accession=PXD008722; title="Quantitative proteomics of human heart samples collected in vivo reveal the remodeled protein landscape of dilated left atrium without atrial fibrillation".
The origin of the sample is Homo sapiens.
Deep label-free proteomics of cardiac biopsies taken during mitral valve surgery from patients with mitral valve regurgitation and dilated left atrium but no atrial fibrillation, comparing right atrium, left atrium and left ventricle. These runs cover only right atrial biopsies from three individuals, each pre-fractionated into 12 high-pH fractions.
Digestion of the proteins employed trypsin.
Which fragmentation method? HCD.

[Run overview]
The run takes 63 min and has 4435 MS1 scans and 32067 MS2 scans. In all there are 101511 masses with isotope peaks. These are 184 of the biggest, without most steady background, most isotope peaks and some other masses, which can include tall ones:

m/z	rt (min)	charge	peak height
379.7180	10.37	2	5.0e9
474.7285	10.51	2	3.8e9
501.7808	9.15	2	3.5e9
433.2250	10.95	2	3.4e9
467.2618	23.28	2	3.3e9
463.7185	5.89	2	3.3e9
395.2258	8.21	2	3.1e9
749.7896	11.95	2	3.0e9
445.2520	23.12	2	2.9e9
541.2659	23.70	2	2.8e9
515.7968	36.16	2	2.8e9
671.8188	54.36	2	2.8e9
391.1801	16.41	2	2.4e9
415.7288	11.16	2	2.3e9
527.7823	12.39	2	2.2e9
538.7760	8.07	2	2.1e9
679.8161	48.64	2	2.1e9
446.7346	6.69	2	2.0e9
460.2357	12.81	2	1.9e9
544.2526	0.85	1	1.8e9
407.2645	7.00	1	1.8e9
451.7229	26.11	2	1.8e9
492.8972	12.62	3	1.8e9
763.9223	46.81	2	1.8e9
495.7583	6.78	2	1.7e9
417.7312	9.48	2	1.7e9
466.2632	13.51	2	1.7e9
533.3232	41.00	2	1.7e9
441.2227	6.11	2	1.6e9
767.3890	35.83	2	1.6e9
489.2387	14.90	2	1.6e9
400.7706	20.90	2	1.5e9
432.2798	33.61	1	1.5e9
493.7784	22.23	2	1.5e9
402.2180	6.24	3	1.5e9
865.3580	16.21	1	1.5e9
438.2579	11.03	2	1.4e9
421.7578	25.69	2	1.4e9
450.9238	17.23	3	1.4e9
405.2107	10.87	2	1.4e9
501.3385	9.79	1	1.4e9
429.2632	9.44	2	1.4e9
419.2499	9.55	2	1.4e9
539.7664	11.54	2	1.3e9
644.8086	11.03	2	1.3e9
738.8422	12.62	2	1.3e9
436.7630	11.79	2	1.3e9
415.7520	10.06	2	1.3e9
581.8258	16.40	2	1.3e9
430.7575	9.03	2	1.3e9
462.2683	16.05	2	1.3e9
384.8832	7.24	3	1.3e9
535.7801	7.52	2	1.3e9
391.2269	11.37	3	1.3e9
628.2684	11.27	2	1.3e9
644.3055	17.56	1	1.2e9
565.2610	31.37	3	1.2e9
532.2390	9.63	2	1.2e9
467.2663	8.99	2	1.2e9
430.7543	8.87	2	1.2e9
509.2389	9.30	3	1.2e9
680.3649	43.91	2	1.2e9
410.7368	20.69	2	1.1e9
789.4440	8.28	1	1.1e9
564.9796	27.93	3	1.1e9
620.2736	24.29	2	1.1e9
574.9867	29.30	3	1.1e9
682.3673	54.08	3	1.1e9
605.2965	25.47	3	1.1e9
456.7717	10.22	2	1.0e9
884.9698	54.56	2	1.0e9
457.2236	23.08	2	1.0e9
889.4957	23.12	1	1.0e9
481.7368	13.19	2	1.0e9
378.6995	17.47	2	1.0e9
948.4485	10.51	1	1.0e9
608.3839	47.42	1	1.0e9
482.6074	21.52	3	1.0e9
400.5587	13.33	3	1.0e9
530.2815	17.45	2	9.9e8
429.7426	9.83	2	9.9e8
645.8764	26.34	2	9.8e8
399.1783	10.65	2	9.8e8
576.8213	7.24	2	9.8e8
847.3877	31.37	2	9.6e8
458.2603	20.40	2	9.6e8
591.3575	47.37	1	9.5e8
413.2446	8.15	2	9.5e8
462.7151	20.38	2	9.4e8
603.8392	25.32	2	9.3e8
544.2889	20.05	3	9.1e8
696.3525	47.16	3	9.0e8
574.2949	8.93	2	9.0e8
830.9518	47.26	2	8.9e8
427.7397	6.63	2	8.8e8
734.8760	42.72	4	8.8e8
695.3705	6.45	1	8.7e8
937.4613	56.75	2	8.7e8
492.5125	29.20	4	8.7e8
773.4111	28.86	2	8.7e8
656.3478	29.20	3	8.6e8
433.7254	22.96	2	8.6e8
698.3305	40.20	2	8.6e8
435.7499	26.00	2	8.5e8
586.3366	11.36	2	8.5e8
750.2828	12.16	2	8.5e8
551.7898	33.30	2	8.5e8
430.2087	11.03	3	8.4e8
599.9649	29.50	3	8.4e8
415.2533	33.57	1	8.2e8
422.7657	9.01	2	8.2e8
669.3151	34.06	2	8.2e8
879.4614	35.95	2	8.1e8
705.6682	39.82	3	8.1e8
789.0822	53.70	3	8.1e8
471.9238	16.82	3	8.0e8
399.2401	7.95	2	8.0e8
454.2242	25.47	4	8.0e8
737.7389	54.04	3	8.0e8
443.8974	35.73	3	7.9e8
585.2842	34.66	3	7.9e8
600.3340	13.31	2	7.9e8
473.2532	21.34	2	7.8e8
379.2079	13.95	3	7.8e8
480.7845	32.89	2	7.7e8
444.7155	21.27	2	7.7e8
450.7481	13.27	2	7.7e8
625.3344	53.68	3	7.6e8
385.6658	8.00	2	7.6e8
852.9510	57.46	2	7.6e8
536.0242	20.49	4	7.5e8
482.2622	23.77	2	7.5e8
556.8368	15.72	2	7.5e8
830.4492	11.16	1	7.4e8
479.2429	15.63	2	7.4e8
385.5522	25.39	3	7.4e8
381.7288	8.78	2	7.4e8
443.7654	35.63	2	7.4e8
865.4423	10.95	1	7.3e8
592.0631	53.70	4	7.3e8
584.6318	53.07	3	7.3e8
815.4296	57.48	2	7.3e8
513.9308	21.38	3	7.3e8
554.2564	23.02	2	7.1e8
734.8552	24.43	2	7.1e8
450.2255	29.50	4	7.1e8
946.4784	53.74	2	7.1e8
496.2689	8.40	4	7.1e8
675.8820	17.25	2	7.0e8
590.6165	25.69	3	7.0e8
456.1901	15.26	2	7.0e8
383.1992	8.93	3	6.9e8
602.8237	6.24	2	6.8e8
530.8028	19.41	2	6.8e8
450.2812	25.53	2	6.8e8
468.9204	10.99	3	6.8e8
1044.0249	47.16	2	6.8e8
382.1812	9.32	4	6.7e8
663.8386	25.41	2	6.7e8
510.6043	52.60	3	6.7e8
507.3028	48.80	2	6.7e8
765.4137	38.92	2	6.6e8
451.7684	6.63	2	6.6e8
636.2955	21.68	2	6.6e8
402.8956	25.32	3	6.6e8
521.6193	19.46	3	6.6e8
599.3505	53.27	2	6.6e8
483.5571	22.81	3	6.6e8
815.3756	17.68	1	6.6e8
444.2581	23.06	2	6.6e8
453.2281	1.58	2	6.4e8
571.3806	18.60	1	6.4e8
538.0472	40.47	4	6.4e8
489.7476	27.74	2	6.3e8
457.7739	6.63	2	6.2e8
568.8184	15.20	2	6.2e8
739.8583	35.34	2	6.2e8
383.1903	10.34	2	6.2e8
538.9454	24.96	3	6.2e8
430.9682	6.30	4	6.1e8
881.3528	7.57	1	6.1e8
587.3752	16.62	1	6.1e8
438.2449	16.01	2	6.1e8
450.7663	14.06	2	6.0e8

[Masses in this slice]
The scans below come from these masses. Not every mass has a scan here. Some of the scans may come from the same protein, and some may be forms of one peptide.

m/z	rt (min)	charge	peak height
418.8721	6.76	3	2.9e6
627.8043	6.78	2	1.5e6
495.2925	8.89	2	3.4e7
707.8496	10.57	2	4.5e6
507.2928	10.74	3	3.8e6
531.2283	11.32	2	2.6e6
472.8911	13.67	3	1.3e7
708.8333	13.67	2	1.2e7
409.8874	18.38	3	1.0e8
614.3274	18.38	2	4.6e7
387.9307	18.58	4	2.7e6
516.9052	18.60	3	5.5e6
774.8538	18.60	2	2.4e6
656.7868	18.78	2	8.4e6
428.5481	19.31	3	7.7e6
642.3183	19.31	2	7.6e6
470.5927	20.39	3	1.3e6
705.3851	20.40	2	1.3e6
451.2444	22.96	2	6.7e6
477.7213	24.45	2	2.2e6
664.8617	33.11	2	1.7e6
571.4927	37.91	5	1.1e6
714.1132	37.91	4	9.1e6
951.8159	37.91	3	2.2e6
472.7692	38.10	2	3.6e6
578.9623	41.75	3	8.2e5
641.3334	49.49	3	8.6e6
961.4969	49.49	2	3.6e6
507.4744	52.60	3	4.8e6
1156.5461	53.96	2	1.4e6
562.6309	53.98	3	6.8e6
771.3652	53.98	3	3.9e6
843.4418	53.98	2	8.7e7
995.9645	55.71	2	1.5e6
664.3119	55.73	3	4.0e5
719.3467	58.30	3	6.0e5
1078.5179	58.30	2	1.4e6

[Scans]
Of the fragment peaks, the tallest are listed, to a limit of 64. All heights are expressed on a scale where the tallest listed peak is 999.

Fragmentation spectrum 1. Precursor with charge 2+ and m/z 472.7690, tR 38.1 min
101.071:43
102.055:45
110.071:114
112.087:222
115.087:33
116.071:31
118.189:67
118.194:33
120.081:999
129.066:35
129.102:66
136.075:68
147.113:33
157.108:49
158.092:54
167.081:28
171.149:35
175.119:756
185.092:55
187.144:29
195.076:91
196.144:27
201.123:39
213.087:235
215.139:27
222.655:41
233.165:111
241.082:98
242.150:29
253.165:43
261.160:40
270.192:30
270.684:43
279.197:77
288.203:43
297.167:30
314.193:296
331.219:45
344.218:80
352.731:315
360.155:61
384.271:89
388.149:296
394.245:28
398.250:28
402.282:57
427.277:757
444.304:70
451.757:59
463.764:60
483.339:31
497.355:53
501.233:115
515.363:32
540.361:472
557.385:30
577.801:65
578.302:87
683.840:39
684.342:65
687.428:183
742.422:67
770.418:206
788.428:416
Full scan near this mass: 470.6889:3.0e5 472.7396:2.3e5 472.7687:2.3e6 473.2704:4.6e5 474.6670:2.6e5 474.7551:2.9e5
Peak identities: 175.119: y1 +R; 331.219: y2 +R; 444.304: y3 +L; 557.385: y4 +L; 279.197: y4²⁺; 352.731: y5²⁺ +F; 241.082: b2 +[-17.0265]-QE; 388.149: b3 +F; 501.233: b4 +L; 770.418: b6 +LR; 157.108: y1-H2O; 158.092: y1-NH3; 314.193: y2-NH3; 427.277: y3-NH3; 540.361: y4-NH3; 270.684: y4-NH3²⁺; 687.428: y5-NH3; 344.218: y5-NH3²⁺; 213.087: a2; 360.155: a3; 742.422: a6; 463.764: p-H2O²⁺; 233.165: int(FL-CO); 261.160: int(FL); 270.192: int(LR); 101.071: imm(Q); 102.055: imm(E); 112.087: imm(R-NH3); 120.081: imm(F)
Plausible peptides:
1. [-17.0265]-QEFLLRR (99%)
Protein: Neutral alpha-glucosidase AB (GANAB, Q14697)

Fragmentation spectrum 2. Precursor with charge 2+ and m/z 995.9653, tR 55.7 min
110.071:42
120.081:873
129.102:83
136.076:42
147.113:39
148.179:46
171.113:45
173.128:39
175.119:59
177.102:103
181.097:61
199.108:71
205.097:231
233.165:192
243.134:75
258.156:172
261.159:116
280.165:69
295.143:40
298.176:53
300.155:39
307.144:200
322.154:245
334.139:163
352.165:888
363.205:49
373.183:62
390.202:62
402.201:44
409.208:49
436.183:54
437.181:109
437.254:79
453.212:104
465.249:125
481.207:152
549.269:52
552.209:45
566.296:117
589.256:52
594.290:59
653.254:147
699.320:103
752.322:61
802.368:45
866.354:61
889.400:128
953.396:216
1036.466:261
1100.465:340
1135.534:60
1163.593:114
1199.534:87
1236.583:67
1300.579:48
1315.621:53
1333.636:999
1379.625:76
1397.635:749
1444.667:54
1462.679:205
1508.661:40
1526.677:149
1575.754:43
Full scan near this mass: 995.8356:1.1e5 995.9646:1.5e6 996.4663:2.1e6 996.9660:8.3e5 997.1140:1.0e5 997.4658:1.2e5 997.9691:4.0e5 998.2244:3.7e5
Peak identities: 175.119: y1 +R; 322.154: y2 +M[+15.9949]; 437.181: y3 +D; 552.209: y4 +D; 653.254: y5 +T; 752.322: y6 +V; 953.396: y8 +SN; 1100.465: y9 +F; 1199.534: y10 +V; 1300.579: y11 +T; 1397.635: y12 +P; 699.320: y12²⁺; 1526.677: y13 +E; 205.097: b2 +GF; 352.165: b3 +F; 465.249: b4 +I; 594.290: b5 +E; 258.156: y2-CH4SO; 373.183: y3-CH4SO; 589.256: y5-CH4SO; 802.368: y7-CH4SO; 889.400: y8-CH4SO; 1036.466: y9-CH4SO; 1135.534: y10-CH4SO; 1236.583: y11-CH4SO; 1333.636: y12-CH4SO; 1379.625: y12-H2O; 1462.679: y13-CH4SO; 1508.661: y13-H2O; 1575.754: y14-CH4SO; 177.102: a2; 437.254: a4; 566.296: a5; 171.113: int(PT-CO); 181.097: int(PT-H2O); 199.108: int(PT); 233.165: int(FI-CO); 243.134: int(IE); 261.159: int(FI); 280.165: int(PTV-H2O); 295.143: int(FF); 298.176: int(PTV); 390.202: int(FIE); 402.201: int(SNVT); 120.081: imm(F)
Plausible peptides:
1. GFFIEPTVFSNVTDDM[+15.9949]R (99%)
Protein: Retinal dehydrogenase 2 (ALDH1A2, O94788)

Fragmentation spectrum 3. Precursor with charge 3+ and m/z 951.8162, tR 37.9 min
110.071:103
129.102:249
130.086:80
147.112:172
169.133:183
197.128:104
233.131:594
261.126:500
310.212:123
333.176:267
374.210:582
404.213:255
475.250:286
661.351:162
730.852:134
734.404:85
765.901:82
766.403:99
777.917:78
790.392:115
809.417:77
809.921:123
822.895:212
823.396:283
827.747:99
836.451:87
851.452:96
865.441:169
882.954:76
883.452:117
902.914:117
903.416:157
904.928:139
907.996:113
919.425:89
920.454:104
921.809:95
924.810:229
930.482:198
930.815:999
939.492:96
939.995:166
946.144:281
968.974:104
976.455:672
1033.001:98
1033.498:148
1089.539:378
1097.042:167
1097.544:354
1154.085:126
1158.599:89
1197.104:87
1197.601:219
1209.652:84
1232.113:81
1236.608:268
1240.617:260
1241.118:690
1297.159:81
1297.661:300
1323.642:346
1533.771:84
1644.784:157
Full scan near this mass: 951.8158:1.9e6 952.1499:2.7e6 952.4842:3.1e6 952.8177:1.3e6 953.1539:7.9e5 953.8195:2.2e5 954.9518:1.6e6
Peak identities: 147.112: y1 +K; 333.176: y3 +GE; 404.213: y4 +A; 475.250: y5 +A; 790.392: y8 +ESV; 976.455: y10 +GE; 1089.539: y11 +I; 1236.608: y12 +F; 1323.642: y13 +S; 730.852: y14²⁺ +H; 1644.784: y16 +PS; 822.895: y16²⁺; 1033.001: y19²⁺ +EKY; 1197.104: y22²⁺ +SIK; 1240.617: y23²⁺ +S; 1297.159: y24²⁺ +I; 261.126: b2 +M[+15.9949]L; 374.210: b3 +I; 661.351: b6 +SSI; 1209.652: b10; 765.901: b13²⁺ +PSH; 809.417: b14²⁺ +S; 882.954: b15²⁺ +F; 939.492: b16²⁺ +I; 1097.042: b19²⁺ +GEE; 129.102: y1-H2O; 130.086: y1-NH3; 1232.113: y23-NH3²⁺; 197.128: b2-CH4SO; 310.212: b3-CH4SO; 930.482: b16-H2O²⁺; 233.131: a2; 946.144: p-NH3³⁺; 110.071: imm(H); 766.403: b13²⁺ iso1; 809.921: b14²⁺ iso1; 823.396: y16²⁺ iso1; 883.452: b15²⁺ iso1; 939.995: b16²⁺ iso1; 1033.498: y19²⁺ iso1; 1097.544: b19²⁺ iso1; 1197.601: y22²⁺ iso1; 1241.118: y23²⁺ iso1
Plausible peptides:
1. M[+15.9949]LISSIKEKYPSHSFIGEESVAAGEK (99%)
Protein: Inositol monophosphatase 1 (IMPA1, P29218)

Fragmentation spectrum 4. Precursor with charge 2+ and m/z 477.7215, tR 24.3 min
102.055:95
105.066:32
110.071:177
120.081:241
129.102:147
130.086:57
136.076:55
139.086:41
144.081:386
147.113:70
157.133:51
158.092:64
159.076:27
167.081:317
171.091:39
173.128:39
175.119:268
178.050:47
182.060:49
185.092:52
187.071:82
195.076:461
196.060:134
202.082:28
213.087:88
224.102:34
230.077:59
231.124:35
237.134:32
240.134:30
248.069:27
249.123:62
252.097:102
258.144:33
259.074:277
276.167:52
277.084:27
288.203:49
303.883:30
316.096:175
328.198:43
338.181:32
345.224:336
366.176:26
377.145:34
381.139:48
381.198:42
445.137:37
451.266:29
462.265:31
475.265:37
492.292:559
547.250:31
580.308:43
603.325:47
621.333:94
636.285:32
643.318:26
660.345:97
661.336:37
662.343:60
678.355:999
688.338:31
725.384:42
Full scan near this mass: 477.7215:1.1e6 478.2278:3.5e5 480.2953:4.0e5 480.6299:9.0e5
Peak identities: 175.119: y1 +R; 288.203: y2 +L; 345.224: y3 +G; 492.292: y4 +F; 621.333: y5 +E; 678.355: y6 +G; 277.084: b2 +EM[+15.9949]; 158.092: y1-NH3; 328.198: y3-NH3; 475.265: y4-NH3; 603.325: y5-H2O; 660.345: y6-H2O; 213.087: b2-CH4SO; 259.074: b2-H2O; 316.096: b3-H2O; 445.137: b4-H2O; 102.055: a1; 159.076: int(GE-CO); 187.071: int(GE); 120.081: imm(F)
Plausible peptides:
1. EM[+15.9949]GEFGLR (99%)
Protein: Retinal dehydrogenase 2 (ALDH1A2, O94788)

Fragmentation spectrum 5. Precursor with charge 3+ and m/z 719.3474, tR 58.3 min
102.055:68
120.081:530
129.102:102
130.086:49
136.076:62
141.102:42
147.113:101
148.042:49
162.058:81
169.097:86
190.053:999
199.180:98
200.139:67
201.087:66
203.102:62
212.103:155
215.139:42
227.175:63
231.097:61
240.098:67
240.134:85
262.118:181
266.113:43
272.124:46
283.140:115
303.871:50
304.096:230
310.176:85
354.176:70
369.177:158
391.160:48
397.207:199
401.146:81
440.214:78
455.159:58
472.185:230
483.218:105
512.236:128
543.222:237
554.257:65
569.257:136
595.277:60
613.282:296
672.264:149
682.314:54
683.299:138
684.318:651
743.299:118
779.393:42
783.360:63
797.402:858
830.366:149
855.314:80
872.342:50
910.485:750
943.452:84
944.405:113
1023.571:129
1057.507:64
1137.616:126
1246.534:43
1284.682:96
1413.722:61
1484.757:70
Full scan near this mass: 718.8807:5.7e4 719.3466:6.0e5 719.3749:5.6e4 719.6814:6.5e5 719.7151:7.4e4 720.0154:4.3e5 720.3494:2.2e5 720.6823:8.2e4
Peak identities: 147.113: y1 +K; 310.176: y2 +Y; 397.207: y3 +S; 512.236: y4 +D; 613.282: y5 +T; 684.318: y6 +A; 797.402: y7 +L; 910.485: y8 +L; 1023.571: y9 +I; 1137.616: y10 +N; 1284.682: y11 +F; 1413.722: y12 +E; 1484.757: y13 +A; 190.053: b1 +[+42.0106]-M[+15.9949]; 304.096: b2 +N; 401.146: b3 +P; 472.185: b4 +A; 543.222: b5 +A; 672.264: b6 +E; 743.299: b7 +A; 872.342: b8 +E; 1246.534: b11 +FNI; 129.102: y1-H2O; 130.086: y1-NH3; 595.277: y5-H2O; 779.393: y7-H2O; 240.098: b2-CH4SO; 455.159: b4-NH3; 855.314: b8-NH3; 162.058: a1; 141.102: int(PA-CO); 169.097: int(PA); 199.180: int(IL-CO); 201.087: int(AE); 212.103: int(NP); 227.175: int(IL); 240.134: int(PAA); 262.118: int(FN); 272.124: int(AAE); 283.140: int(NPA); 354.176: int(NPAA); 369.177: int(PAAE); 391.160: int(EFN); 440.214: int(PAAEA); 569.257: int(PAAEAE); 102.055: imm(E); 120.081: imm(F); 136.076: imm(Y)
Plausible peptides:
1. [+42.0106]-M[+15.9949]NPAAEAEFNILLATDSYK (99%)
Protein: Nicotinamide phosphoribosyltransferase (NAMPT, P43490)

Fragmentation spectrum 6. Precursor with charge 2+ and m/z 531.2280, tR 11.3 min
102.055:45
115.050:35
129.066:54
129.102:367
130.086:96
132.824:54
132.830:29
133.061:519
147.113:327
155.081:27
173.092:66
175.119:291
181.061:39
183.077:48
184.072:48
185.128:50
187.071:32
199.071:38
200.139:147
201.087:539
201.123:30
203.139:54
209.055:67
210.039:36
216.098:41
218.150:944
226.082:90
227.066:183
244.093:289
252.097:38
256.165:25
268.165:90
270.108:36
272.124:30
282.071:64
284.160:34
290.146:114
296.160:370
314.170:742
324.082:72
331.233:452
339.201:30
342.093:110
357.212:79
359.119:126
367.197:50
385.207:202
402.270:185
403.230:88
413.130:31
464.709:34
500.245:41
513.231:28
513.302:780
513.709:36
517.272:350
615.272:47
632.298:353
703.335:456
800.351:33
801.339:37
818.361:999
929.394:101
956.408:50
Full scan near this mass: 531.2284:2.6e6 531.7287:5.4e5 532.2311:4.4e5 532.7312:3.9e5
Peak identities: 175.119: y1 +R; 290.146: y2 +D; 403.230: y3 +L; 517.272: y4 +N; 632.298: y5 +D; 703.335: y6 +A; 818.361: y7 +D; 244.093: b2 +DQ; 359.119: b3 +D; 500.245: y4-NH3; 615.272: y5-NH3; 800.351: y7-H2O; 801.339: y7-NH3; 929.394: y8-NH3; 464.709: y8-H2O²⁺; 226.082: b2-H2O; 227.066: b2-NH3; 342.093: b3-NH3; 413.130: b4-NH3; 216.098: a2
Plausible peptides:
1. DQDADNLDR (99%)
Protein: Catenin alpha-3 (CTNNA3, Q9UI47)

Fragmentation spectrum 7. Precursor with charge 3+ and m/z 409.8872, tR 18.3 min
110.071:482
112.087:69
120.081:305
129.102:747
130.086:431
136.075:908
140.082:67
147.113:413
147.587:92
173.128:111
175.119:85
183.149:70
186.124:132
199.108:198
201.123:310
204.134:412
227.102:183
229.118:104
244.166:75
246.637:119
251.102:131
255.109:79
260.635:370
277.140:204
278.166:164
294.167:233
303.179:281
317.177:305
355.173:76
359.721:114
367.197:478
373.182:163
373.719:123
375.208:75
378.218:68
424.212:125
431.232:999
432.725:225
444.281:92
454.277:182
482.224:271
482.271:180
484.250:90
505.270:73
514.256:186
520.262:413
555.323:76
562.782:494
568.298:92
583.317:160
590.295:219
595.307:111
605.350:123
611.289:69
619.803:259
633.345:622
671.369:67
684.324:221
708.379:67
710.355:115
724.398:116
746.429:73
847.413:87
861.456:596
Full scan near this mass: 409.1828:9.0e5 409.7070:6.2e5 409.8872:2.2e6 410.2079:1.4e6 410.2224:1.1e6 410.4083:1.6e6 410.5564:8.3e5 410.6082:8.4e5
Peak identities: 147.113: y1 +K; 204.134: y2 +G; 367.197: y3 +Y; 482.224: y4 +D; 595.307: y5 +I; 294.167: b2 +HR; 147.587: b2²⁺; 520.262: b4 +PE; 260.635: b4²⁺; 633.345: b5 +L; 317.177: b5²⁺; 746.429: b6 +I; 373.719: b6²⁺; 861.456: b7 +D; 431.232: b7²⁺; 129.102: y1-H2O; 130.086: y1-NH3; 186.124: y2-H2O; 277.140: b2-NH3; 605.350: a5; 199.108: int(PE-CO); 201.123: int(ID-CO); 227.102: int(PE); 229.118: int(ID); 568.298: int(PELID); 110.071: imm(H); 112.087: imm(R-NH3); 136.075: imm(Y)
Plausible peptides:
1. HRPELIDYGK (99%)
Protein: Alpha-actinin-1 (ACTN1, P12814)

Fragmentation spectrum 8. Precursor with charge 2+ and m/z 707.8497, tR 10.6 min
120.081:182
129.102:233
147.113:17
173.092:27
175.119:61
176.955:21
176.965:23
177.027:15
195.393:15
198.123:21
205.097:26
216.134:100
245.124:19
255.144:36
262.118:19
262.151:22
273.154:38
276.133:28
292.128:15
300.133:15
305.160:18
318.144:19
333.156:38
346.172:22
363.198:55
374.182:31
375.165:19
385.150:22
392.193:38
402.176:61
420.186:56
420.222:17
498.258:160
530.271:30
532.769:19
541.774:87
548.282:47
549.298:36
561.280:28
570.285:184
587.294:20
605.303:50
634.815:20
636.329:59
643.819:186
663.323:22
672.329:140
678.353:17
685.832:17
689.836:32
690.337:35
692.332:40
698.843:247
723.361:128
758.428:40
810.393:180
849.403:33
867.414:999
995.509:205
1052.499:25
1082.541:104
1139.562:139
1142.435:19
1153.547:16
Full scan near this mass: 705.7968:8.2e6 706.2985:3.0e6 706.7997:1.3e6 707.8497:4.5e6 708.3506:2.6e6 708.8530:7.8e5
Peak identities: 175.119: y1 +R; 262.151: y2 +S; 363.198: y3 +T; 549.298: y5 +SV; 636.329: y6 +S; 723.361: y7 +S; 810.393: y8 +S; 867.414: y9 +G; 995.509: y10 +K; 498.258: y10²⁺; 1082.541: y11 +S; 541.774: y11²⁺; 1139.562: y12 +G; 570.285: y12²⁺; 643.819: y13²⁺ +F; 672.329: y14²⁺ +G; 276.133: b3 +AGF; 333.156: b4 +G; 420.186: b5 +S; 548.282: b6 +K; 605.303: b7 +G; 692.332: b8 +S; 1052.499: b12; 1153.547: b13 +T; 245.124: y2-NH3; 346.172: y3-NH3; 849.403: y9-H2O; 532.769: y11-H2O²⁺; 561.280: y12-H2O²⁺; 634.815: y13-H2O²⁺; 663.323: y14-H2O²⁺; 402.176: b5-H2O; 530.271: b6-H2O; 587.294: b7-H2O; 305.160: a4; 392.193: a5; 698.843: p-H2O²⁺; 198.123: int(SK-H2O); 205.097: int(GF); 216.134: int(SK); 255.144: int(GSK-H2O); 262.118: int(GFG); 273.154: int(GSK); 292.128: int(FGS); 420.222: int(FGSK); 120.081: imm(F)
Plausible peptides:
1. AGFGSKGSSSSVTSR (99%)
Protein: Desmin (DES, P17661)

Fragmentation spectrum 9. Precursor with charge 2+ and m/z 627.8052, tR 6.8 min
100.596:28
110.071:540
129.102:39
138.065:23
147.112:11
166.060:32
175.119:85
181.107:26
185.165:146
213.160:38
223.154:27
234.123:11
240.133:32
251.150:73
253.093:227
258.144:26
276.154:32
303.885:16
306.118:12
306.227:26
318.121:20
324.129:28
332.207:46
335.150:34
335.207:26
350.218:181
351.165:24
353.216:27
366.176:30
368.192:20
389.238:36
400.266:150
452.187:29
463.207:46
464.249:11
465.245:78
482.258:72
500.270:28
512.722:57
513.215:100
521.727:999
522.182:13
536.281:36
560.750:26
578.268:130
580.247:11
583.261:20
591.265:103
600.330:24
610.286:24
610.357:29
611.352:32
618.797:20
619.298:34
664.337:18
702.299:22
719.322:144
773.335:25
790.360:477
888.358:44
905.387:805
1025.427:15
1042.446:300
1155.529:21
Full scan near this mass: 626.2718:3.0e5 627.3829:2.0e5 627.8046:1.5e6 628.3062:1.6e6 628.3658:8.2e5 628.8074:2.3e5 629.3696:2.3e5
Peak identities: 175.119: y1 +R; 335.150: y2 +C[+57.0215]; 463.207: y3 +Q; 591.265: y4 +Q; 719.322: y5 +Q; 790.360: y6 +A; 905.387: y7 +D; 1042.446: y8 +H; 521.727: y8²⁺; 1155.529: y9 +L; 578.268: y9²⁺; 213.160: b2 +VL; 350.218: b3 +H; 465.245: b4 +D; 536.281: b5 +A; 664.337: b6 +Q; 318.121: y2-NH3; 702.299: y5-NH3; 773.335: y6-NH3; 888.358: y7-NH3; 1025.427: y8-NH3; 512.722: y8-H2O²⁺; 513.215: y8-NH3²⁺; 332.207: b3-H2O; 185.165: a2; 618.797: p-H2O²⁺; 223.154: int(LH-CO); 251.150: int(LH); 253.093: int(HD); 324.129: int(HDA); 366.176: int(LHD); 452.187: int(HDAQ); 110.071: imm(H)
Plausible peptides:
1. VLHDAQQQC[+57.0215]R (99%)
Protein: 2-hydroxyacyl-CoA lyase 2 (ILVBL, A1L0T0)

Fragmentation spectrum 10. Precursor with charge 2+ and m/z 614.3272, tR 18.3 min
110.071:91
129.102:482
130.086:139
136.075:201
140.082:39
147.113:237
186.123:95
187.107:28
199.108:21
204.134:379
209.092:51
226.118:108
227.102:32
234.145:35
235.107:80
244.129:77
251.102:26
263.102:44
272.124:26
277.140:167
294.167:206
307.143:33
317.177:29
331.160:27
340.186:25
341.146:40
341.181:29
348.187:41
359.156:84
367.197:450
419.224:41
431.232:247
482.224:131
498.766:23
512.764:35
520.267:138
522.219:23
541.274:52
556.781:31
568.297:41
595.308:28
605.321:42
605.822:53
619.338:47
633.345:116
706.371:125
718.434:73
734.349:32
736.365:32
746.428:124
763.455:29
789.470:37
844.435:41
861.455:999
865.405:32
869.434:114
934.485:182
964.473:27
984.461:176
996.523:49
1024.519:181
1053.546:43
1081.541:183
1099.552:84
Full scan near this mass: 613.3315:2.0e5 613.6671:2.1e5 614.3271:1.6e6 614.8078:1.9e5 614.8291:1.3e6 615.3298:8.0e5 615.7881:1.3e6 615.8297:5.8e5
The same neutral mass as scan 7, in a different charge state and at about the same time. Shared peaks include that scan's b6, b7, b7²⁺, y1, y2, y3, y4 and y5.
Peak identities: 147.113: y1 +K; 204.134: y2 +G; 367.197: y3 +Y; 482.224: y4 +D; 595.308: y5 +I; 419.224: y7²⁺ +EL; 934.485: y8 +P; 294.167: b2 +HR; 520.267: b4 +PE; 633.345: b5 +L; 317.177: b5²⁺; 746.428: b6 +I; 861.455: b7 +D; 431.232: b7²⁺; 1024.519: b8 +Y; 512.764: b8²⁺; 1081.541: b9 +G; 541.274: b9²⁺; 129.102: y1-H2O; 130.086: y1-NH3; 186.123: y2-H2O; 187.107: y2-NH3; 277.140: b2-NH3; 844.435: b7-NH3; 718.434: a6; 996.523: a8; 1053.546: a9; 605.321: p-H2O²⁺; 199.108: int(PE-CO); 209.092: int(PE-H2O); 227.102: int(PE); 340.186: int(PEL); 568.297: int(PELID); 110.071: imm(H); 136.075: imm(Y); 605.822: p-H2O²⁺ iso1
Plausible peptides:
1. HRPELIDYGK (99%)
Protein: Alpha-actinin-1 (ACTN1, P12814)

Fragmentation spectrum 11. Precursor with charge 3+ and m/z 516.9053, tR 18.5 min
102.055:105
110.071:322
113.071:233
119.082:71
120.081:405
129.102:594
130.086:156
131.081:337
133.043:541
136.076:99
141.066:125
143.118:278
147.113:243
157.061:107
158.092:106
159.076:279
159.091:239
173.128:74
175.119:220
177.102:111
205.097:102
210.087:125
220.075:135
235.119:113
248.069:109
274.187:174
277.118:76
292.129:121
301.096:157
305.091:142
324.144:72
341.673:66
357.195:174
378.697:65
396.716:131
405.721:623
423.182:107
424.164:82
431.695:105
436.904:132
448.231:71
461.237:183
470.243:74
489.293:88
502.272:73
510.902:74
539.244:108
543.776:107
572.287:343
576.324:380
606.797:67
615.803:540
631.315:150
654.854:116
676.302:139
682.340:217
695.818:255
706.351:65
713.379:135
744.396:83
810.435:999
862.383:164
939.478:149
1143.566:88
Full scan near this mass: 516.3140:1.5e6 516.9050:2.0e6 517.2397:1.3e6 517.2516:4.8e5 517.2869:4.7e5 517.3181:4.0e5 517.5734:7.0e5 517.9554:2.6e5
Peak identities: 147.113: y1 +K; 489.293: y3 +WR; 576.324: y4 +S; 713.379: y5 +H; 357.195: y5²⁺; 810.435: y6 +P; 405.721: y6²⁺; 939.478: y7 +E; 470.243: y7²⁺; 543.776: y8²⁺ +F; 1143.566: y9 +G; 572.287: y9²⁺; 615.803: y10²⁺ +S; 695.818: y11²⁺ +C[+57.0215]; 159.076: b2 +GT; 129.102: y1-H2O; 130.086: y1-NH3; 396.716: y6-H2O²⁺; 461.237: y7-H2O²⁺; 606.797: y10-H2O²⁺; 141.066: b2-H2O; 301.096: b3-H2O; 131.081: a2; 510.902: p-H2O³⁺; 177.102: int(GF-CO); 205.097: int(GF); 220.075: int(C[+57.0215]S-CO); 235.119: int(PH); 248.069: int(C[+57.0215]S); 277.118: int(FE); 292.129: int(SGF); 305.091: int(C[+57.0215]SG); 102.055: imm(E); 110.071: imm(H); 120.081: imm(F); 133.043: imm(C(cam)); 159.091: imm(W)
Plausible peptides:
1. GTC[+57.0215]SGFEPHSWRK (99%)
Protein: LIM and cysteine-rich domains protein 1 (LMCD1, Q9NZU5)

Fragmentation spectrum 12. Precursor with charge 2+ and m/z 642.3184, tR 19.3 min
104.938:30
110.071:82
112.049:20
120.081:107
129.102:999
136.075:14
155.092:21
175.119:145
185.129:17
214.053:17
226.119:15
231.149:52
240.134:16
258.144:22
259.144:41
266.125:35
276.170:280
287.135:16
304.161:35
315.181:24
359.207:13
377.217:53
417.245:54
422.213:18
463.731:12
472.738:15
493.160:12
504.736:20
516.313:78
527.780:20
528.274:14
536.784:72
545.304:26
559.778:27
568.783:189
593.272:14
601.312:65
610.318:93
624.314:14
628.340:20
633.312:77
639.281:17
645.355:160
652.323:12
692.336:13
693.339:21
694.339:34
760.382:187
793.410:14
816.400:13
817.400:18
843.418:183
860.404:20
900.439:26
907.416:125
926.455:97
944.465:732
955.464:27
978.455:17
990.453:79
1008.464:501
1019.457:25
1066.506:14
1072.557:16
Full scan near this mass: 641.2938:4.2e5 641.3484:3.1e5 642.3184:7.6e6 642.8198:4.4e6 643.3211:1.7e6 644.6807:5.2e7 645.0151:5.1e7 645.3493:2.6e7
Peak identities: 175.119: y1 +R; 304.161: y2 +E; 417.245: y3 +I; 516.313: y4 +V; 645.355: y5 +E; 760.382: y6 +D; 907.416: y7 +M[+15.9949]; 1008.464: y8 +T; 504.736: y8²⁺; 568.783: y9²⁺ +K; 276.170: b2 +FK; 377.217: b3 +T; 639.281: b5 +M[+15.9949]D; 287.135: y2-NH3; 843.418: y7-CH4SO; 944.465: y8-CH4SO; 990.453: y8-H2O; 472.738: y8-CH4SO²⁺; 1072.557: y9-CH4SO; 536.784: y9-CH4SO²⁺; 559.778: y9-H2O²⁺; 259.144: b2-NH3; 359.207: b3-H2O; 610.318: p-CH4SO²⁺; 633.312: p-H2O²⁺; 493.160: int(TM[+15.9949]DE); 120.081: imm(F)
Plausible peptides:
1. FKTM[+15.9949]DEVIER (99%)
Protein: Retinal dehydrogenase 2 (ALDH1A2, O94788)

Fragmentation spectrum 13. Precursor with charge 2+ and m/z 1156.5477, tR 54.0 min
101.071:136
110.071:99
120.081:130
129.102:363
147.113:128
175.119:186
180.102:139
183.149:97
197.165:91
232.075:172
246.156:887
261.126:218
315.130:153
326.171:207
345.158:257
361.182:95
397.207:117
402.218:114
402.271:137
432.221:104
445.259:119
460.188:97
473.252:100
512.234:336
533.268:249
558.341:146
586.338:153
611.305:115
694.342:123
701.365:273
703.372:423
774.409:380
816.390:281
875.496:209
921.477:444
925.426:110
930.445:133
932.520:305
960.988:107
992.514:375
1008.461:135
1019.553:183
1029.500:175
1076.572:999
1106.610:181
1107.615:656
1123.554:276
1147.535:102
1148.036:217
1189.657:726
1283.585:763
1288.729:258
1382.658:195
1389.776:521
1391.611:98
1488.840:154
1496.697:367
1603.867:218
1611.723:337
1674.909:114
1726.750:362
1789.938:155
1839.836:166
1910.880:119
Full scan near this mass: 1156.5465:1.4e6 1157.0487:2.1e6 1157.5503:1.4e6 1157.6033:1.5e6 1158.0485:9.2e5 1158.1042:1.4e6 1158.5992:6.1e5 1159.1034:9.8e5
Peak identities: 175.119: y1 +R; 246.156: y2 +A; 361.182: y3 +D; 432.221: y4 +A; 533.268: y5 +T; 703.372: y7 +GL; 774.409: y8 +A; 921.477: y9 +F; 992.514: y10 +A; 1123.554: y11 +M; 1283.585: y12 +C[+57.0215]; 1382.658: y13 +V; 1496.697: y14 +N; 1611.723: y15 +D; 1726.750: y16 +D; 1839.836: y17 +L; 1910.880: y18 +A; 402.218: b3 +KIC[+57.0215]; 473.252: b4 +A; 586.338: b5 +L; 701.365: b6 +D; 816.390: b7 +D; 1029.500: b9 +NV; 1391.611: b12 +C[+57.0215]MA; 445.259: a4; 558.341: a5; 1147.535: p-H2O²⁺; 1148.036: p-NH3²⁺; 232.075: int(C[+57.0215]A); 345.158: int(IC[+57.0215]A); 460.188: int(C[+57.0215]ALD); 120.081: imm(F)
Plausible peptides:
1. KIC[+57.0215]ALDDNVC[+57.0215]MAFAGLTADAR (99%)
Protein: Proteasome subunit alpha type-7 (PSMA7, O14818)

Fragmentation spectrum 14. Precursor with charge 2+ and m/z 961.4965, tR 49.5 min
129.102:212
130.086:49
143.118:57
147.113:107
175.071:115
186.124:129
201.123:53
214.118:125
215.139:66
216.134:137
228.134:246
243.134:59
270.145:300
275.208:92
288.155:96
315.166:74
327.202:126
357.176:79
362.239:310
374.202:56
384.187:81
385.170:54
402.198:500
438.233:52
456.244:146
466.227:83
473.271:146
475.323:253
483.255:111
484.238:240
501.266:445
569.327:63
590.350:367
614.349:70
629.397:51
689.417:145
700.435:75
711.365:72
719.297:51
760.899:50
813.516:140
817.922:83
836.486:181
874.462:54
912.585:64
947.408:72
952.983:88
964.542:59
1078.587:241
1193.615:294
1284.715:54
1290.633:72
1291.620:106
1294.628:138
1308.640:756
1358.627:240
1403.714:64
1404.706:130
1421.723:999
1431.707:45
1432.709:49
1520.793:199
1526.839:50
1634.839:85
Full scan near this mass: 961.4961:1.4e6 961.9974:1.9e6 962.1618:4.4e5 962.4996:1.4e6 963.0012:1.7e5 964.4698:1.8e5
Peak identities: 147.113: y1 +K; 275.208: y2 +K; 362.239: y3 +S; 475.323: y4 +I; 590.350: y5 +D; 689.417: y6 +V; 836.486: y7 +F; 964.542: y8 +Q; 1078.587: y9 +N; 1193.615: y10 +D; 1308.640: y11 +D; 1421.723: y12 +L; 711.365: y12²⁺; 1520.793: y13 +V; 760.899: y13²⁺; 1634.839: y14 +N; 817.922: y14²⁺; 874.462: y15²⁺ +L; 175.071: b2 +SS; 288.155: b3 +L; 402.198: b4 +N; 501.266: b5 +V; 614.349: b6 +L; 129.102: y1-H2O; 130.086: y1-NH3; 1290.633: y11-H2O; 1291.620: y11-NH3; 1403.714: y12-H2O; 1404.706: y12-NH3; 270.145: b3-H2O; 384.187: b4-H2O; 385.170: b4-NH3; 483.255: b5-H2O; 484.238: b5-NH3; 374.202: a4; 473.271: a5; 952.983: p-NH3²⁺; 186.124: int(NV-CO); 201.123: int(SL); 214.118: int(NV); 216.134: int(SK); 228.134: int(LN); 315.166: int(SLN); 327.202: int(LNV)
Plausible peptides:
1. SSLNVLDDNQFVDISKK (99%)
Protein: Catenin alpha-3 (CTNNA3, Q9UI47)

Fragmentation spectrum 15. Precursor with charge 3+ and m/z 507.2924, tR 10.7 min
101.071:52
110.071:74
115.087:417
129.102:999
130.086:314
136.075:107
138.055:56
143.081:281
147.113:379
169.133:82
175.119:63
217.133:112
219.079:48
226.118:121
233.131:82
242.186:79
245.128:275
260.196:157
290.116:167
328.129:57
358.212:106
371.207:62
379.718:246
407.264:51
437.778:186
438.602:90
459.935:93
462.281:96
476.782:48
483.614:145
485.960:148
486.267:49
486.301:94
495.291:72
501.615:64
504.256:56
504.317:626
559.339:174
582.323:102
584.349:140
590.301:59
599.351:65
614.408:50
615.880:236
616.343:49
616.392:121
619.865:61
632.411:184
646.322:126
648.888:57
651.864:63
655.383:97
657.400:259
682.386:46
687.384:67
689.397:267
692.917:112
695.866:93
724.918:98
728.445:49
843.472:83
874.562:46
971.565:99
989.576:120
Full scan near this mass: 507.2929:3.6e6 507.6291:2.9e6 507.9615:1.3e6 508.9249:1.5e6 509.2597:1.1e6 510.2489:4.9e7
Peak identities: 147.113: y1 +K; 260.196: y2 +I; 407.264: y3 +F; 504.317: y4 +P; 632.411: y5 +K; 437.778: y7²⁺ +NK; 989.576: y8 +D; 495.291: y8²⁺; 559.339: y9²⁺ +K; 615.880: y10²⁺ +L; 689.397: y11²⁺ +M[+15.9949]; 459.935: y11³⁺; 724.918: y12²⁺ +A; 483.614: y12³⁺; 143.081: b2 +AA; 290.116: b3 +M[+15.9949]; 646.322: b6 +LKD; 687.384: b12²⁺; 129.102: y1-H2O; 130.086: y1-NH3; 242.186: y2-H2O; 971.565: y8-H2O; 657.400: y11-CH4SO²⁺; 692.917: y12-CH4SO²⁺; 226.118: b3-CH4SO; 582.323: b6-CH4SO; 115.087: a2; 485.960: p-CH4SO³⁺; 501.615: p-NH3³⁺; 217.133: int(PF-CO); 219.079: int(AM[+15.9949]); 245.128: int(PF); 358.212: int(PFI); 486.267: int(KDNK)
Plausible peptides:
1. AAM[+15.9949]LKDNKKPFIK (99%)
Protein: Short-chain specific acyl-CoA dehydrogenase, mitochondrial (ACADS, P16219)

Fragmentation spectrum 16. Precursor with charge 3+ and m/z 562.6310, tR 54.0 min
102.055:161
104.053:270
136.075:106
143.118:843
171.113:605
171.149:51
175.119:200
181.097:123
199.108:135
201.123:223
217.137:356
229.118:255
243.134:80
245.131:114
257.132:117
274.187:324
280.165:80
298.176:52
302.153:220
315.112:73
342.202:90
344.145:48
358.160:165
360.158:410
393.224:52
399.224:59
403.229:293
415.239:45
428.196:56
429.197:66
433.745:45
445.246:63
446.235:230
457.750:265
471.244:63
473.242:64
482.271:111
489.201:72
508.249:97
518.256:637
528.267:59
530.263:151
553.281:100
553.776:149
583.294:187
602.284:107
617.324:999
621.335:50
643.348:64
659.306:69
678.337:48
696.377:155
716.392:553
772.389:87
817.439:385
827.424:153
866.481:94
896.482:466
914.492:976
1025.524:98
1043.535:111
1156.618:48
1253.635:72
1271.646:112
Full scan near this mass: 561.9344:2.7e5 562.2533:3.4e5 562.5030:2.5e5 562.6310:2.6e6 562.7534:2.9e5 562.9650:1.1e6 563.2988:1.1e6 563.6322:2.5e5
Peak identities: 175.119: y1 +R; 274.187: y2 +V; 403.229: y3 +E; 518.256: y4 +D; 617.324: y5 +V; 716.392: y6 +V; 817.439: y7 +T; 914.492: y8 +P; 457.750: y8²⁺; 1043.535: y9 +E; 1156.618: y10 +L; 1271.646: y11 +D; 171.113: b2 +AV; 302.153: b3 +M; 415.239: b4 +I; 530.263: b5 +D; 643.348: b6 +L; 772.389: b7 +E; 896.482: y8-H2O; 1025.524: y9-H2O; 1253.635: y11-H2O; 143.118: a2; 181.097: int(PT-H2O); 199.108: int(PT); 201.123: int(TV); 217.137: int(MI-CO); 229.118: int(ID); 243.134: int(LE); 245.131: int(MI); 280.165: int(PTV-H2O); 298.176: int(PTV); 342.202: int(IDL); 344.145: int(VDE); 358.160: int(DLE); 360.158: int(MID); 471.244: int(IDLE); 473.242: int(MIDL); 102.055: imm(E); 104.053: imm(M)
Plausible peptides:
1. AVMIDLEPTVVDEVR (99%)
Protein: Tubulin alpha-8 chain (TUBA8, Q9NY65)

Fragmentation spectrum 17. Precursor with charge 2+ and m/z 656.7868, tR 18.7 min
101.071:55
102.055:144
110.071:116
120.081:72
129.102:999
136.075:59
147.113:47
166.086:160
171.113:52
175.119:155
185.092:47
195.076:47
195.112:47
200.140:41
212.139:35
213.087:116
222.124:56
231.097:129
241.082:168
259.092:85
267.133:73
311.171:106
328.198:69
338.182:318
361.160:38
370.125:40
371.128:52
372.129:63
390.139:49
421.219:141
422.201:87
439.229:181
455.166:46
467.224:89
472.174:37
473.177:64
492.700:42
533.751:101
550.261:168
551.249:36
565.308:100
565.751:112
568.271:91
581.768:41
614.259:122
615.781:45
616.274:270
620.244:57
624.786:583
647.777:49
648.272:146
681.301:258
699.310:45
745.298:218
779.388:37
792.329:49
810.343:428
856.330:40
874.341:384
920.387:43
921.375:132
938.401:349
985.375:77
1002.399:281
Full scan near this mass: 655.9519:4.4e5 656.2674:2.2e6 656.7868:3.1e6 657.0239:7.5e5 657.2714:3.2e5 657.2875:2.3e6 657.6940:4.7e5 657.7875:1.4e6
Peak identities: 175.119: y1 +R; 338.182: y2 +Y; 467.224: y3 +E; 614.259: y4 +M[+15.9949]; 745.298: y5 +M; 874.341: y6 +E; 1002.399: y7 +Q; 565.751: y8²⁺ +K; 311.171: b3 +[-17.0265]-QAK; 439.229: b4 +Q; 568.271: b5 +E; 699.310: b6 +M; 810.343: y6-CH4SO; 856.330: y6-H2O; 938.401: y7-CH4SO; 985.375: y7-NH3; 492.700: y7-H2O²⁺; 533.751: y8-CH4SO²⁺; 421.219: b4-H2O; 422.201: b4-NH3; 550.261: b5-H2O; 551.249: b5-NH3; 681.301: b6-H2O; 624.786: p-CH4SO²⁺; 647.777: p-H2O²⁺; 648.272: p-NH3²⁺; 328.198: int(AKQ); 101.071: imm(Q); 102.055: imm(E); 136.075: imm(Y)
Plausible peptides:
1. [-17.0265]-QAKQEMM[+15.9949]EYR (99%)
Protein: Desmin (DES, P17661)

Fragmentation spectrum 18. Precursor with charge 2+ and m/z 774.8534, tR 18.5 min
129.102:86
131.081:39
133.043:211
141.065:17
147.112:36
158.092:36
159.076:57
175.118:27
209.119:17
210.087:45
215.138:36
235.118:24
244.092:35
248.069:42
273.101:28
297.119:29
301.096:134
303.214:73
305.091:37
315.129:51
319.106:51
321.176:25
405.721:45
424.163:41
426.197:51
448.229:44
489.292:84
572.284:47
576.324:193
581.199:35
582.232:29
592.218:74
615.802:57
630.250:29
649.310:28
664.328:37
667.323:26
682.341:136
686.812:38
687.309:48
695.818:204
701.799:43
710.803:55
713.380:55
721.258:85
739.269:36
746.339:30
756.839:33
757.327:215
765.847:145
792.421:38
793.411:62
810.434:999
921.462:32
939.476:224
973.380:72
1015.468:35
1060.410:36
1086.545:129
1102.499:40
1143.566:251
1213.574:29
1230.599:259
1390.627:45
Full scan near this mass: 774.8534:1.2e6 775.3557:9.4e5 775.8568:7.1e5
The same neutral mass as scan 11, in a different charge state and at about the same time. Shared peaks include scan 11's y5, y6, y6²⁺, y7, y9, y9²⁺, y10²⁺ and y11²⁺.
Peak identities: 147.112: y1 +K; 303.214: y2 +R; 489.292: y3 +W; 576.324: y4 +S; 713.380: y5 +H; 810.434: y6 +P; 405.721: y6²⁺; 939.476: y7 +E; 1086.545: y8 +F; 1143.566: y9 +G; 572.284: y9²⁺; 1230.599: y10 +S; 615.802: y10²⁺; 1390.627: y11 +C[+57.0215]; 695.818: y11²⁺; 746.339: y12²⁺ +T; 159.076: b2 +GT; 319.106: b3 +C[+57.0215]; 739.269: b7; 973.380: b9 +PH; 1060.410: b10 +S; 701.799: b12²⁺ +WR; 129.102: y1-H2O; 792.421: y6-H2O; 793.411: y6-NH3; 921.462: y7-H2O; 1213.574: y10-NH3; 686.812: y11-H2O²⁺; 687.309: y11-NH3²⁺; 141.065: b2-H2O; 301.096: b3-H2O; 592.218: b6-H2O; 721.258: b7-H2O; 131.081: a2; 765.847: p-H2O²⁺; 235.118: int(PH); 248.069: int(C[+57.0215]S); 305.091: int(C[+57.0215]SG); 664.328: int(PHSWR); 133.043: imm(C(cam))
Plausible peptides:
1. GTC[+57.0215]SGFEPHSWRK (99%)
Protein: LIM and cysteine-rich domains protein 1 (LMCD1, Q9NZU5)

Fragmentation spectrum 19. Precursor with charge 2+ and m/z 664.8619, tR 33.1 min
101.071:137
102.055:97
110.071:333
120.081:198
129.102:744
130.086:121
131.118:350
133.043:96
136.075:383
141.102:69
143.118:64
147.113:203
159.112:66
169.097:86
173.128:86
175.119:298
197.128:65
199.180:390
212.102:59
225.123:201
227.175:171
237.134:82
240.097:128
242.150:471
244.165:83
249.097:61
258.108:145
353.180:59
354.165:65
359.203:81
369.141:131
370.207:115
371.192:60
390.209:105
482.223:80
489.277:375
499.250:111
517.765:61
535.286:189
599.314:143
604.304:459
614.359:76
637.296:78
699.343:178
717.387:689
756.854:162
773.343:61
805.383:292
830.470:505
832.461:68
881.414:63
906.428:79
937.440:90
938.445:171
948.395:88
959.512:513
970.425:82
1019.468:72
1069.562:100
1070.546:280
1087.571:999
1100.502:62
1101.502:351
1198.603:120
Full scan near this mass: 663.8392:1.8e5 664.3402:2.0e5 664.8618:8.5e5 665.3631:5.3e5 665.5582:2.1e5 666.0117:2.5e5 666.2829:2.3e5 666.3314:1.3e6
Peak identities: 175.119: y1 +R; 390.209: y3 +QS; 489.277: y4 +V; 604.304: y5 +D; 717.387: y6 +L; 830.470: y7 +I; 959.512: y8 +E; 1087.571: y9 +Q; 242.150: b2 +LQ; 370.207: b3 +Q; 499.250: b4 +E; 1069.562: y9-H2O; 1070.546: y9-NH3; 535.286: y9-H2O²⁺; 1198.603: y10-NH3; 599.314: y10-H2O²⁺; 225.123: b2-NH3; 353.180: b3-NH3; 482.223: b4-NH3; 199.180: int(IL-CO); 227.175: int(IL); 240.097: int(QE-H2O); 258.108: int(QE); 371.192: int(QEI); 101.071: imm(Q); 102.055: imm(E)
Plausible peptides:
1. LQQEILDVQSR (99%)
Protein: Advillin (AVIL, O75366)

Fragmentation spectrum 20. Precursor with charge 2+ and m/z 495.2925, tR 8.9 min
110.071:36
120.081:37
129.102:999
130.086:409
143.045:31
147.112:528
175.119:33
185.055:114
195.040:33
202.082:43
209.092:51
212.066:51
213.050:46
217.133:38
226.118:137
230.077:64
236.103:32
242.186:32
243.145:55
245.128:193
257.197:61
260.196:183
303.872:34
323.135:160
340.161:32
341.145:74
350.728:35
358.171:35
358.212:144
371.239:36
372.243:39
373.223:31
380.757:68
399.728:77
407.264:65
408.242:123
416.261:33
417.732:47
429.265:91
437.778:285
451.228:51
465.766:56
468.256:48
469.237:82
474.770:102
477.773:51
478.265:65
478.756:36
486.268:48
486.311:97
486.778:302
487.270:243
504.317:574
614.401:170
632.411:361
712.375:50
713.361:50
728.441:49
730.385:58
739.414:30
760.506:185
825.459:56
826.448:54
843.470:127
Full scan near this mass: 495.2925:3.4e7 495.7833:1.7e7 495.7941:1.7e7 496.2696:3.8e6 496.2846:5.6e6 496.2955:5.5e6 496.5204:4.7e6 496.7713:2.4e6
Compared with scan 15, this peptide measures about 530.28 Da lighter. Shared peaks include scan 15's y1, y2, y3, y4, y5 and y7²⁺.
Peak identities: 147.112: y1 +K; 260.196: y2 +I; 407.264: y3 +F; 504.317: y4 +P; 632.411: y5 +K; 760.506: y6 +K; 380.757: y6²⁺; 437.778: y7²⁺ +N; 230.077: b2 +DN; 358.171: b3 +K; 486.268: b4 +K; 730.385: b6 +PF; 843.470: b7 +I; 129.102: y1-H2O; 130.086: y1-NH3; 242.186: y2-H2O; 372.243: y6-NH3²⁺; 429.265: y7-NH3²⁺; 212.066: b2-H2O; 213.050: b2-NH3; 340.161: b3-H2O; 341.145: b3-NH3; 468.256: b4-H2O; 469.237: b4-NH3; 712.375: b6-H2O; 713.361: b6-NH3; 825.459: b7-H2O; 826.448: b7-NH3; 202.082: a2; 486.778: p-NH3²⁺; 217.133: int(PF-CO); 243.145: int(NK); 245.128: int(PF); 257.197: int(KK); 358.212: int(PFI); 371.239: int(NKK); 373.223: int(KPF); 120.081: imm(F)
Plausible peptides:
1. DNKKPFIK (99%)
Protein: Short-chain specific acyl-CoA dehydrogenase, mitochondrial (ACADS, P16219)

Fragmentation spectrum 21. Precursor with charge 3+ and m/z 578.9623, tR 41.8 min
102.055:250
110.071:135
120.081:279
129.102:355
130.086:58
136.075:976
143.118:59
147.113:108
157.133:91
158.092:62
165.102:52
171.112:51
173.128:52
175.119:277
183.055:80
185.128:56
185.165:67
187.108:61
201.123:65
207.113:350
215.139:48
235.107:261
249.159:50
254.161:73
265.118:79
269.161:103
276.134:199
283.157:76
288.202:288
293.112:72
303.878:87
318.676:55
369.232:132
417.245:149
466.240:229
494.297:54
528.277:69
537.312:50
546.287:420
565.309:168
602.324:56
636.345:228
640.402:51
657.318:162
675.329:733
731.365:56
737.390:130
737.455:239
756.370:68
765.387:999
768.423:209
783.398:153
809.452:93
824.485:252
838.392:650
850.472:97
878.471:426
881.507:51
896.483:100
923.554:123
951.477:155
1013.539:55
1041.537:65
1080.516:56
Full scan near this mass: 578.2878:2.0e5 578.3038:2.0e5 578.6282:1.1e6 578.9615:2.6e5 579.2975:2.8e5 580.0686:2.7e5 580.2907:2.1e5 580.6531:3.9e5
Peak identities: 175.119: y1 +R; 288.202: y2 +L; 417.245: y3 +E; 546.287: y4 +E; 675.329: y5 +E; 838.392: y6 +Y; 951.477: y7 +L; 1080.516: y8 +E; 783.398: b7; 896.483: b8 +L; 158.092: y1-NH3; 528.277: y4-H2O; 657.318: y5-H2O; 466.240: b4-H2O; 565.309: b5-H2O; 283.157: b5-H2O²⁺; 636.345: b6-H2O; 318.676: b6-H2O²⁺; 765.387: b7-H2O; 878.471: b8-H2O; 1041.537: b9-H2O; 102.055: a1; 143.118: int(VA-CO); 171.112: int(VA); 265.118: int(YE-CO); 293.112: int(YE); 136.075: imm(Y)
Plausible peptides:
1. EPTRVAELYEEELR isolated at M+1 (99%)
Protein: Desmin (DES, P17661)

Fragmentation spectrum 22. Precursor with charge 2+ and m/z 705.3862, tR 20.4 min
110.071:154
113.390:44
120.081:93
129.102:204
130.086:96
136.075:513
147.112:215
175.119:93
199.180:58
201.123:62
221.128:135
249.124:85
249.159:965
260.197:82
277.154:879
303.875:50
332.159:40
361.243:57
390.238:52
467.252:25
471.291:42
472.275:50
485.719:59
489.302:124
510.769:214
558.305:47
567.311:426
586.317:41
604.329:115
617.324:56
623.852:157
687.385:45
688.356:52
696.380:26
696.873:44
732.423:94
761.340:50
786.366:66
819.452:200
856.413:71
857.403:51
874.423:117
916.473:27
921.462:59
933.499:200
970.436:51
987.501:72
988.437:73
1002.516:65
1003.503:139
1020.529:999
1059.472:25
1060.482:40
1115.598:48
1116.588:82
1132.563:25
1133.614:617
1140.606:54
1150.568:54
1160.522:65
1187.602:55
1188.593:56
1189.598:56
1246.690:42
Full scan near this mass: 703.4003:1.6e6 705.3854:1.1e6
Peak identities: 147.112: y1 +K; 260.197: y2 +I; 361.243: y3 +T; 489.302: y4 +Q; 604.329: y5 +D; 732.423: y6 +K; 819.452: y7 +S; 933.499: y8 +N; 467.252: y8²⁺; 1020.529: y9 +S; 510.769: y9²⁺; 1133.614: y10 +I; 567.311: y10²⁺; 1246.690: y11 +L; 623.852: y11²⁺; 277.154: b2 +YL; 390.238: b3 +I; 921.462: b8; 1150.568: b10 +QT; 129.102: y1-H2O; 130.086: y1-NH3; 471.291: y4-H2O; 472.275: y4-NH3; 586.317: y5-H2O; 916.473: y8-NH3; 1002.516: y9-H2O; 1003.503: y9-NH3; 1115.598: y10-H2O; 1116.588: y10-NH3; 558.305: y10-H2O²⁺; 1132.563: b10-H2O; 249.159: a2; 696.380: p-H2O²⁺; 696.873: p-NH3²⁺; 201.123: int(IS); 136.075: imm(Y)
Plausible peptides:
1. YLISNSKDQTIK (99%)
Protein: DDB1- and CUL4-associated factor 11 (DCAF11, Q8TEB1)

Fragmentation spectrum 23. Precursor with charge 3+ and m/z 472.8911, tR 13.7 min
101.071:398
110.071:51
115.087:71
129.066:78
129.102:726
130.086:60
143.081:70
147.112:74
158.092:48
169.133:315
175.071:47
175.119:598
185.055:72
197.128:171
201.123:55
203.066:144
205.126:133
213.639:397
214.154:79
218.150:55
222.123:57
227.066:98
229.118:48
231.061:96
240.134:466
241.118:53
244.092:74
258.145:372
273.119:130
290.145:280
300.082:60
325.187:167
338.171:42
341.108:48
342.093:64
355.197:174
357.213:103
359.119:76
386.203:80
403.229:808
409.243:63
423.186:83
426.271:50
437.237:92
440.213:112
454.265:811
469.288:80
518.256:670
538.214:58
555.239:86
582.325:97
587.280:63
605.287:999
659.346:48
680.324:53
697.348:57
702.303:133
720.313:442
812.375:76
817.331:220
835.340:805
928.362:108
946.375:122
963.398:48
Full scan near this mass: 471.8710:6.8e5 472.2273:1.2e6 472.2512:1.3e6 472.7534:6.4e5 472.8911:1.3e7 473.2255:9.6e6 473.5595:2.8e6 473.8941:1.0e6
Peak identities: 175.119: y1 +R; 290.145: y2 +D; 403.229: y3 +L; 518.256: y4 +D; 605.287: y5 +S; 720.313: y6 +D; 835.340: y7 +D; 963.398: y8 +Q; 258.145: b2 +KE; 355.197: b3 +P; 454.265: b4 +V; 582.325: b5 +Q; 697.348: b6 +D; 812.375: b7 +D; 158.092: y1-NH3; 273.119: y2-NH3; 386.203: y3-NH3; 587.280: y5-H2O; 702.303: y6-H2O; 817.331: y7-H2O; 946.375: y8-NH3; 240.134: b2-H2O; 241.118: b2-NH3; 338.171: b3-NH3; 437.237: b4-NH3; 680.324: b6-NH3; 426.271: a4; 169.133: int(PV-CO); 175.071: int(DS-CO); 185.055: int(DS-H2O); 197.128: int(PV); 201.123: int(DL-CO); 203.066: int(DS); 229.118: int(DL); 231.061: int(DD); 244.092: int(QD); 325.187: int(PVQ); 359.119: int(QDD); 440.213: int(PVQD); 555.239: int(PVQDD); 101.071: imm(Q)
Plausible peptides:
1. KEPVQDDSDLDR (99%)
Protein: Cytoplasmic dynein 1 intermediate chain 1 (DYNC1I1, O14576)

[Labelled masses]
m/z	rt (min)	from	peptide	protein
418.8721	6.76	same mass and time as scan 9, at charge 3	VLHDAQQQC[+57.0215]R	ILVBL
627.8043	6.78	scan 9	VLHDAQQQC[+57.0215]R	ILVBL
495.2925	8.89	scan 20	DNKKPFIK	ACADS
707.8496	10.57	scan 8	AGFGSKGSSSSVTSR	DES
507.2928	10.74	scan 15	AAM[+15.9949]LKDNKKPFIK	ACADS
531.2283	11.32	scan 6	DQDADNLDR	CTNNA3
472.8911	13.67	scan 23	KEPVQDDSDLDR	DYNC1I1
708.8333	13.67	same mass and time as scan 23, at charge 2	KEPVQDDSDLDR	DYNC1I1
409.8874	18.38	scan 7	HRPELIDYGK	ACTN1
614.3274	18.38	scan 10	HRPELIDYGK	ACTN1
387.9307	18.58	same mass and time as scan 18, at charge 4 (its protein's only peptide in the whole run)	GTC[+57.0215]SGFEPHSWRK	LMCD1 (rests on one peptide)
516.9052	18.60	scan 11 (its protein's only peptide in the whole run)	GTC[+57.0215]SGFEPHSWRK	LMCD1 (rests on one peptide)
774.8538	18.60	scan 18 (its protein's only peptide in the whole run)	GTC[+57.0215]SGFEPHSWRK	LMCD1 (rests on one peptide)
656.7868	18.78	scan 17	[-17.0265]-QAKQEMM[+15.9949]EYR	DES
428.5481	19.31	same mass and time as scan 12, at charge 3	FKTM[+15.9949]DEVIER	ALDH1A2
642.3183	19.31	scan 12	FKTM[+15.9949]DEVIER	ALDH1A2
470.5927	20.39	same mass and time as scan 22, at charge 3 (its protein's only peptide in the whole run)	YLISNSKDQTIK	DCAF11 (rests on one peptide)
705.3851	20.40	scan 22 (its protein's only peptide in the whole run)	YLISNSKDQTIK	DCAF11 (rests on one peptide)
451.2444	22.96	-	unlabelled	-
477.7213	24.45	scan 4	EM[+15.9949]GEFGLR	ALDH1A2
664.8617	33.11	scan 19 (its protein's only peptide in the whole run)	LQQEILDVQSR	AVIL (rests on one peptide)
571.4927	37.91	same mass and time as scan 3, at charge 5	M[+15.9949]LISSIKEKYPSHSFIGEESVAAGEK	IMPA1
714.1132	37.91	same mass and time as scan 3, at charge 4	M[+15.9949]LISSIKEKYPSHSFIGEESVAAGEK	IMPA1
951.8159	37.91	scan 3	M[+15.9949]LISSIKEKYPSHSFIGEESVAAGEK	IMPA1
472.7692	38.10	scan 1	[-17.0265]-QEFLLRR	GANAB
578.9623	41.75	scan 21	EPTRVAELYEEELR isolated at M+1	DES
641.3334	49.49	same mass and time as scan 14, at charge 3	SSLNVLDDNQFVDISKK	CTNNA3
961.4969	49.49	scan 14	SSLNVLDDNQFVDISKK	CTNNA3
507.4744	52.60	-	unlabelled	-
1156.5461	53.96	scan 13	KIC[+57.0215]ALDDNVC[+57.0215]MAFAGLTADAR	PSMA7
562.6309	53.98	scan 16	AVMIDLEPTVVDEVR	TUBA8
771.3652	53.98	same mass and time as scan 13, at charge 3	KIC[+57.0215]ALDDNVC[+57.0215]MAFAGLTADAR	PSMA7
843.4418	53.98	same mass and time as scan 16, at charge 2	AVMIDLEPTVVDEVR	TUBA8
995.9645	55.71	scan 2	GFFIEPTVFSNVTDDM[+15.9949]R	ALDH1A2
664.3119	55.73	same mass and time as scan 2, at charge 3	GFFIEPTVFSNVTDDM[+15.9949]R	ALDH1A2
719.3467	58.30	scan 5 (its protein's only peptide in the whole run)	[+42.0106]-M[+15.9949]NPAAEAEFNILLATDSYK	NAMPT (rests on one peptide)
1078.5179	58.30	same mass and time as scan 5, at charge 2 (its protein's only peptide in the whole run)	[+42.0106]-M[+15.9949]NPAAEAEFNILLATDSYK	NAMPT (rests on one peptide)

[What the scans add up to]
- Scans 2, 4 and 12: 3 peptides of Retinal dehydrogenase 2 (ALDH1A2, O94788). These scans cover residues 396-412, 428-437 and 494-501 of its 518 residues.
- Scans 6 and 14: 2 peptides of Catenin alpha-3 (CTNNA3, Q9UI47). These scans cover residues 527-535 and 596-612 of its 895 residues.
- Scans 8, 17 and 21: 3 peptides of Desmin (DES, P17661). These scans cover residues 38-52, 147-160 and 316-325 of its 470 residues.
- Scans 15 and 20: 2 peptides of Short-chain specific acyl-CoA dehydrogenase, mitochondrial (ACADS, P16219). These scans cover residues 331-343 of its 412 residues.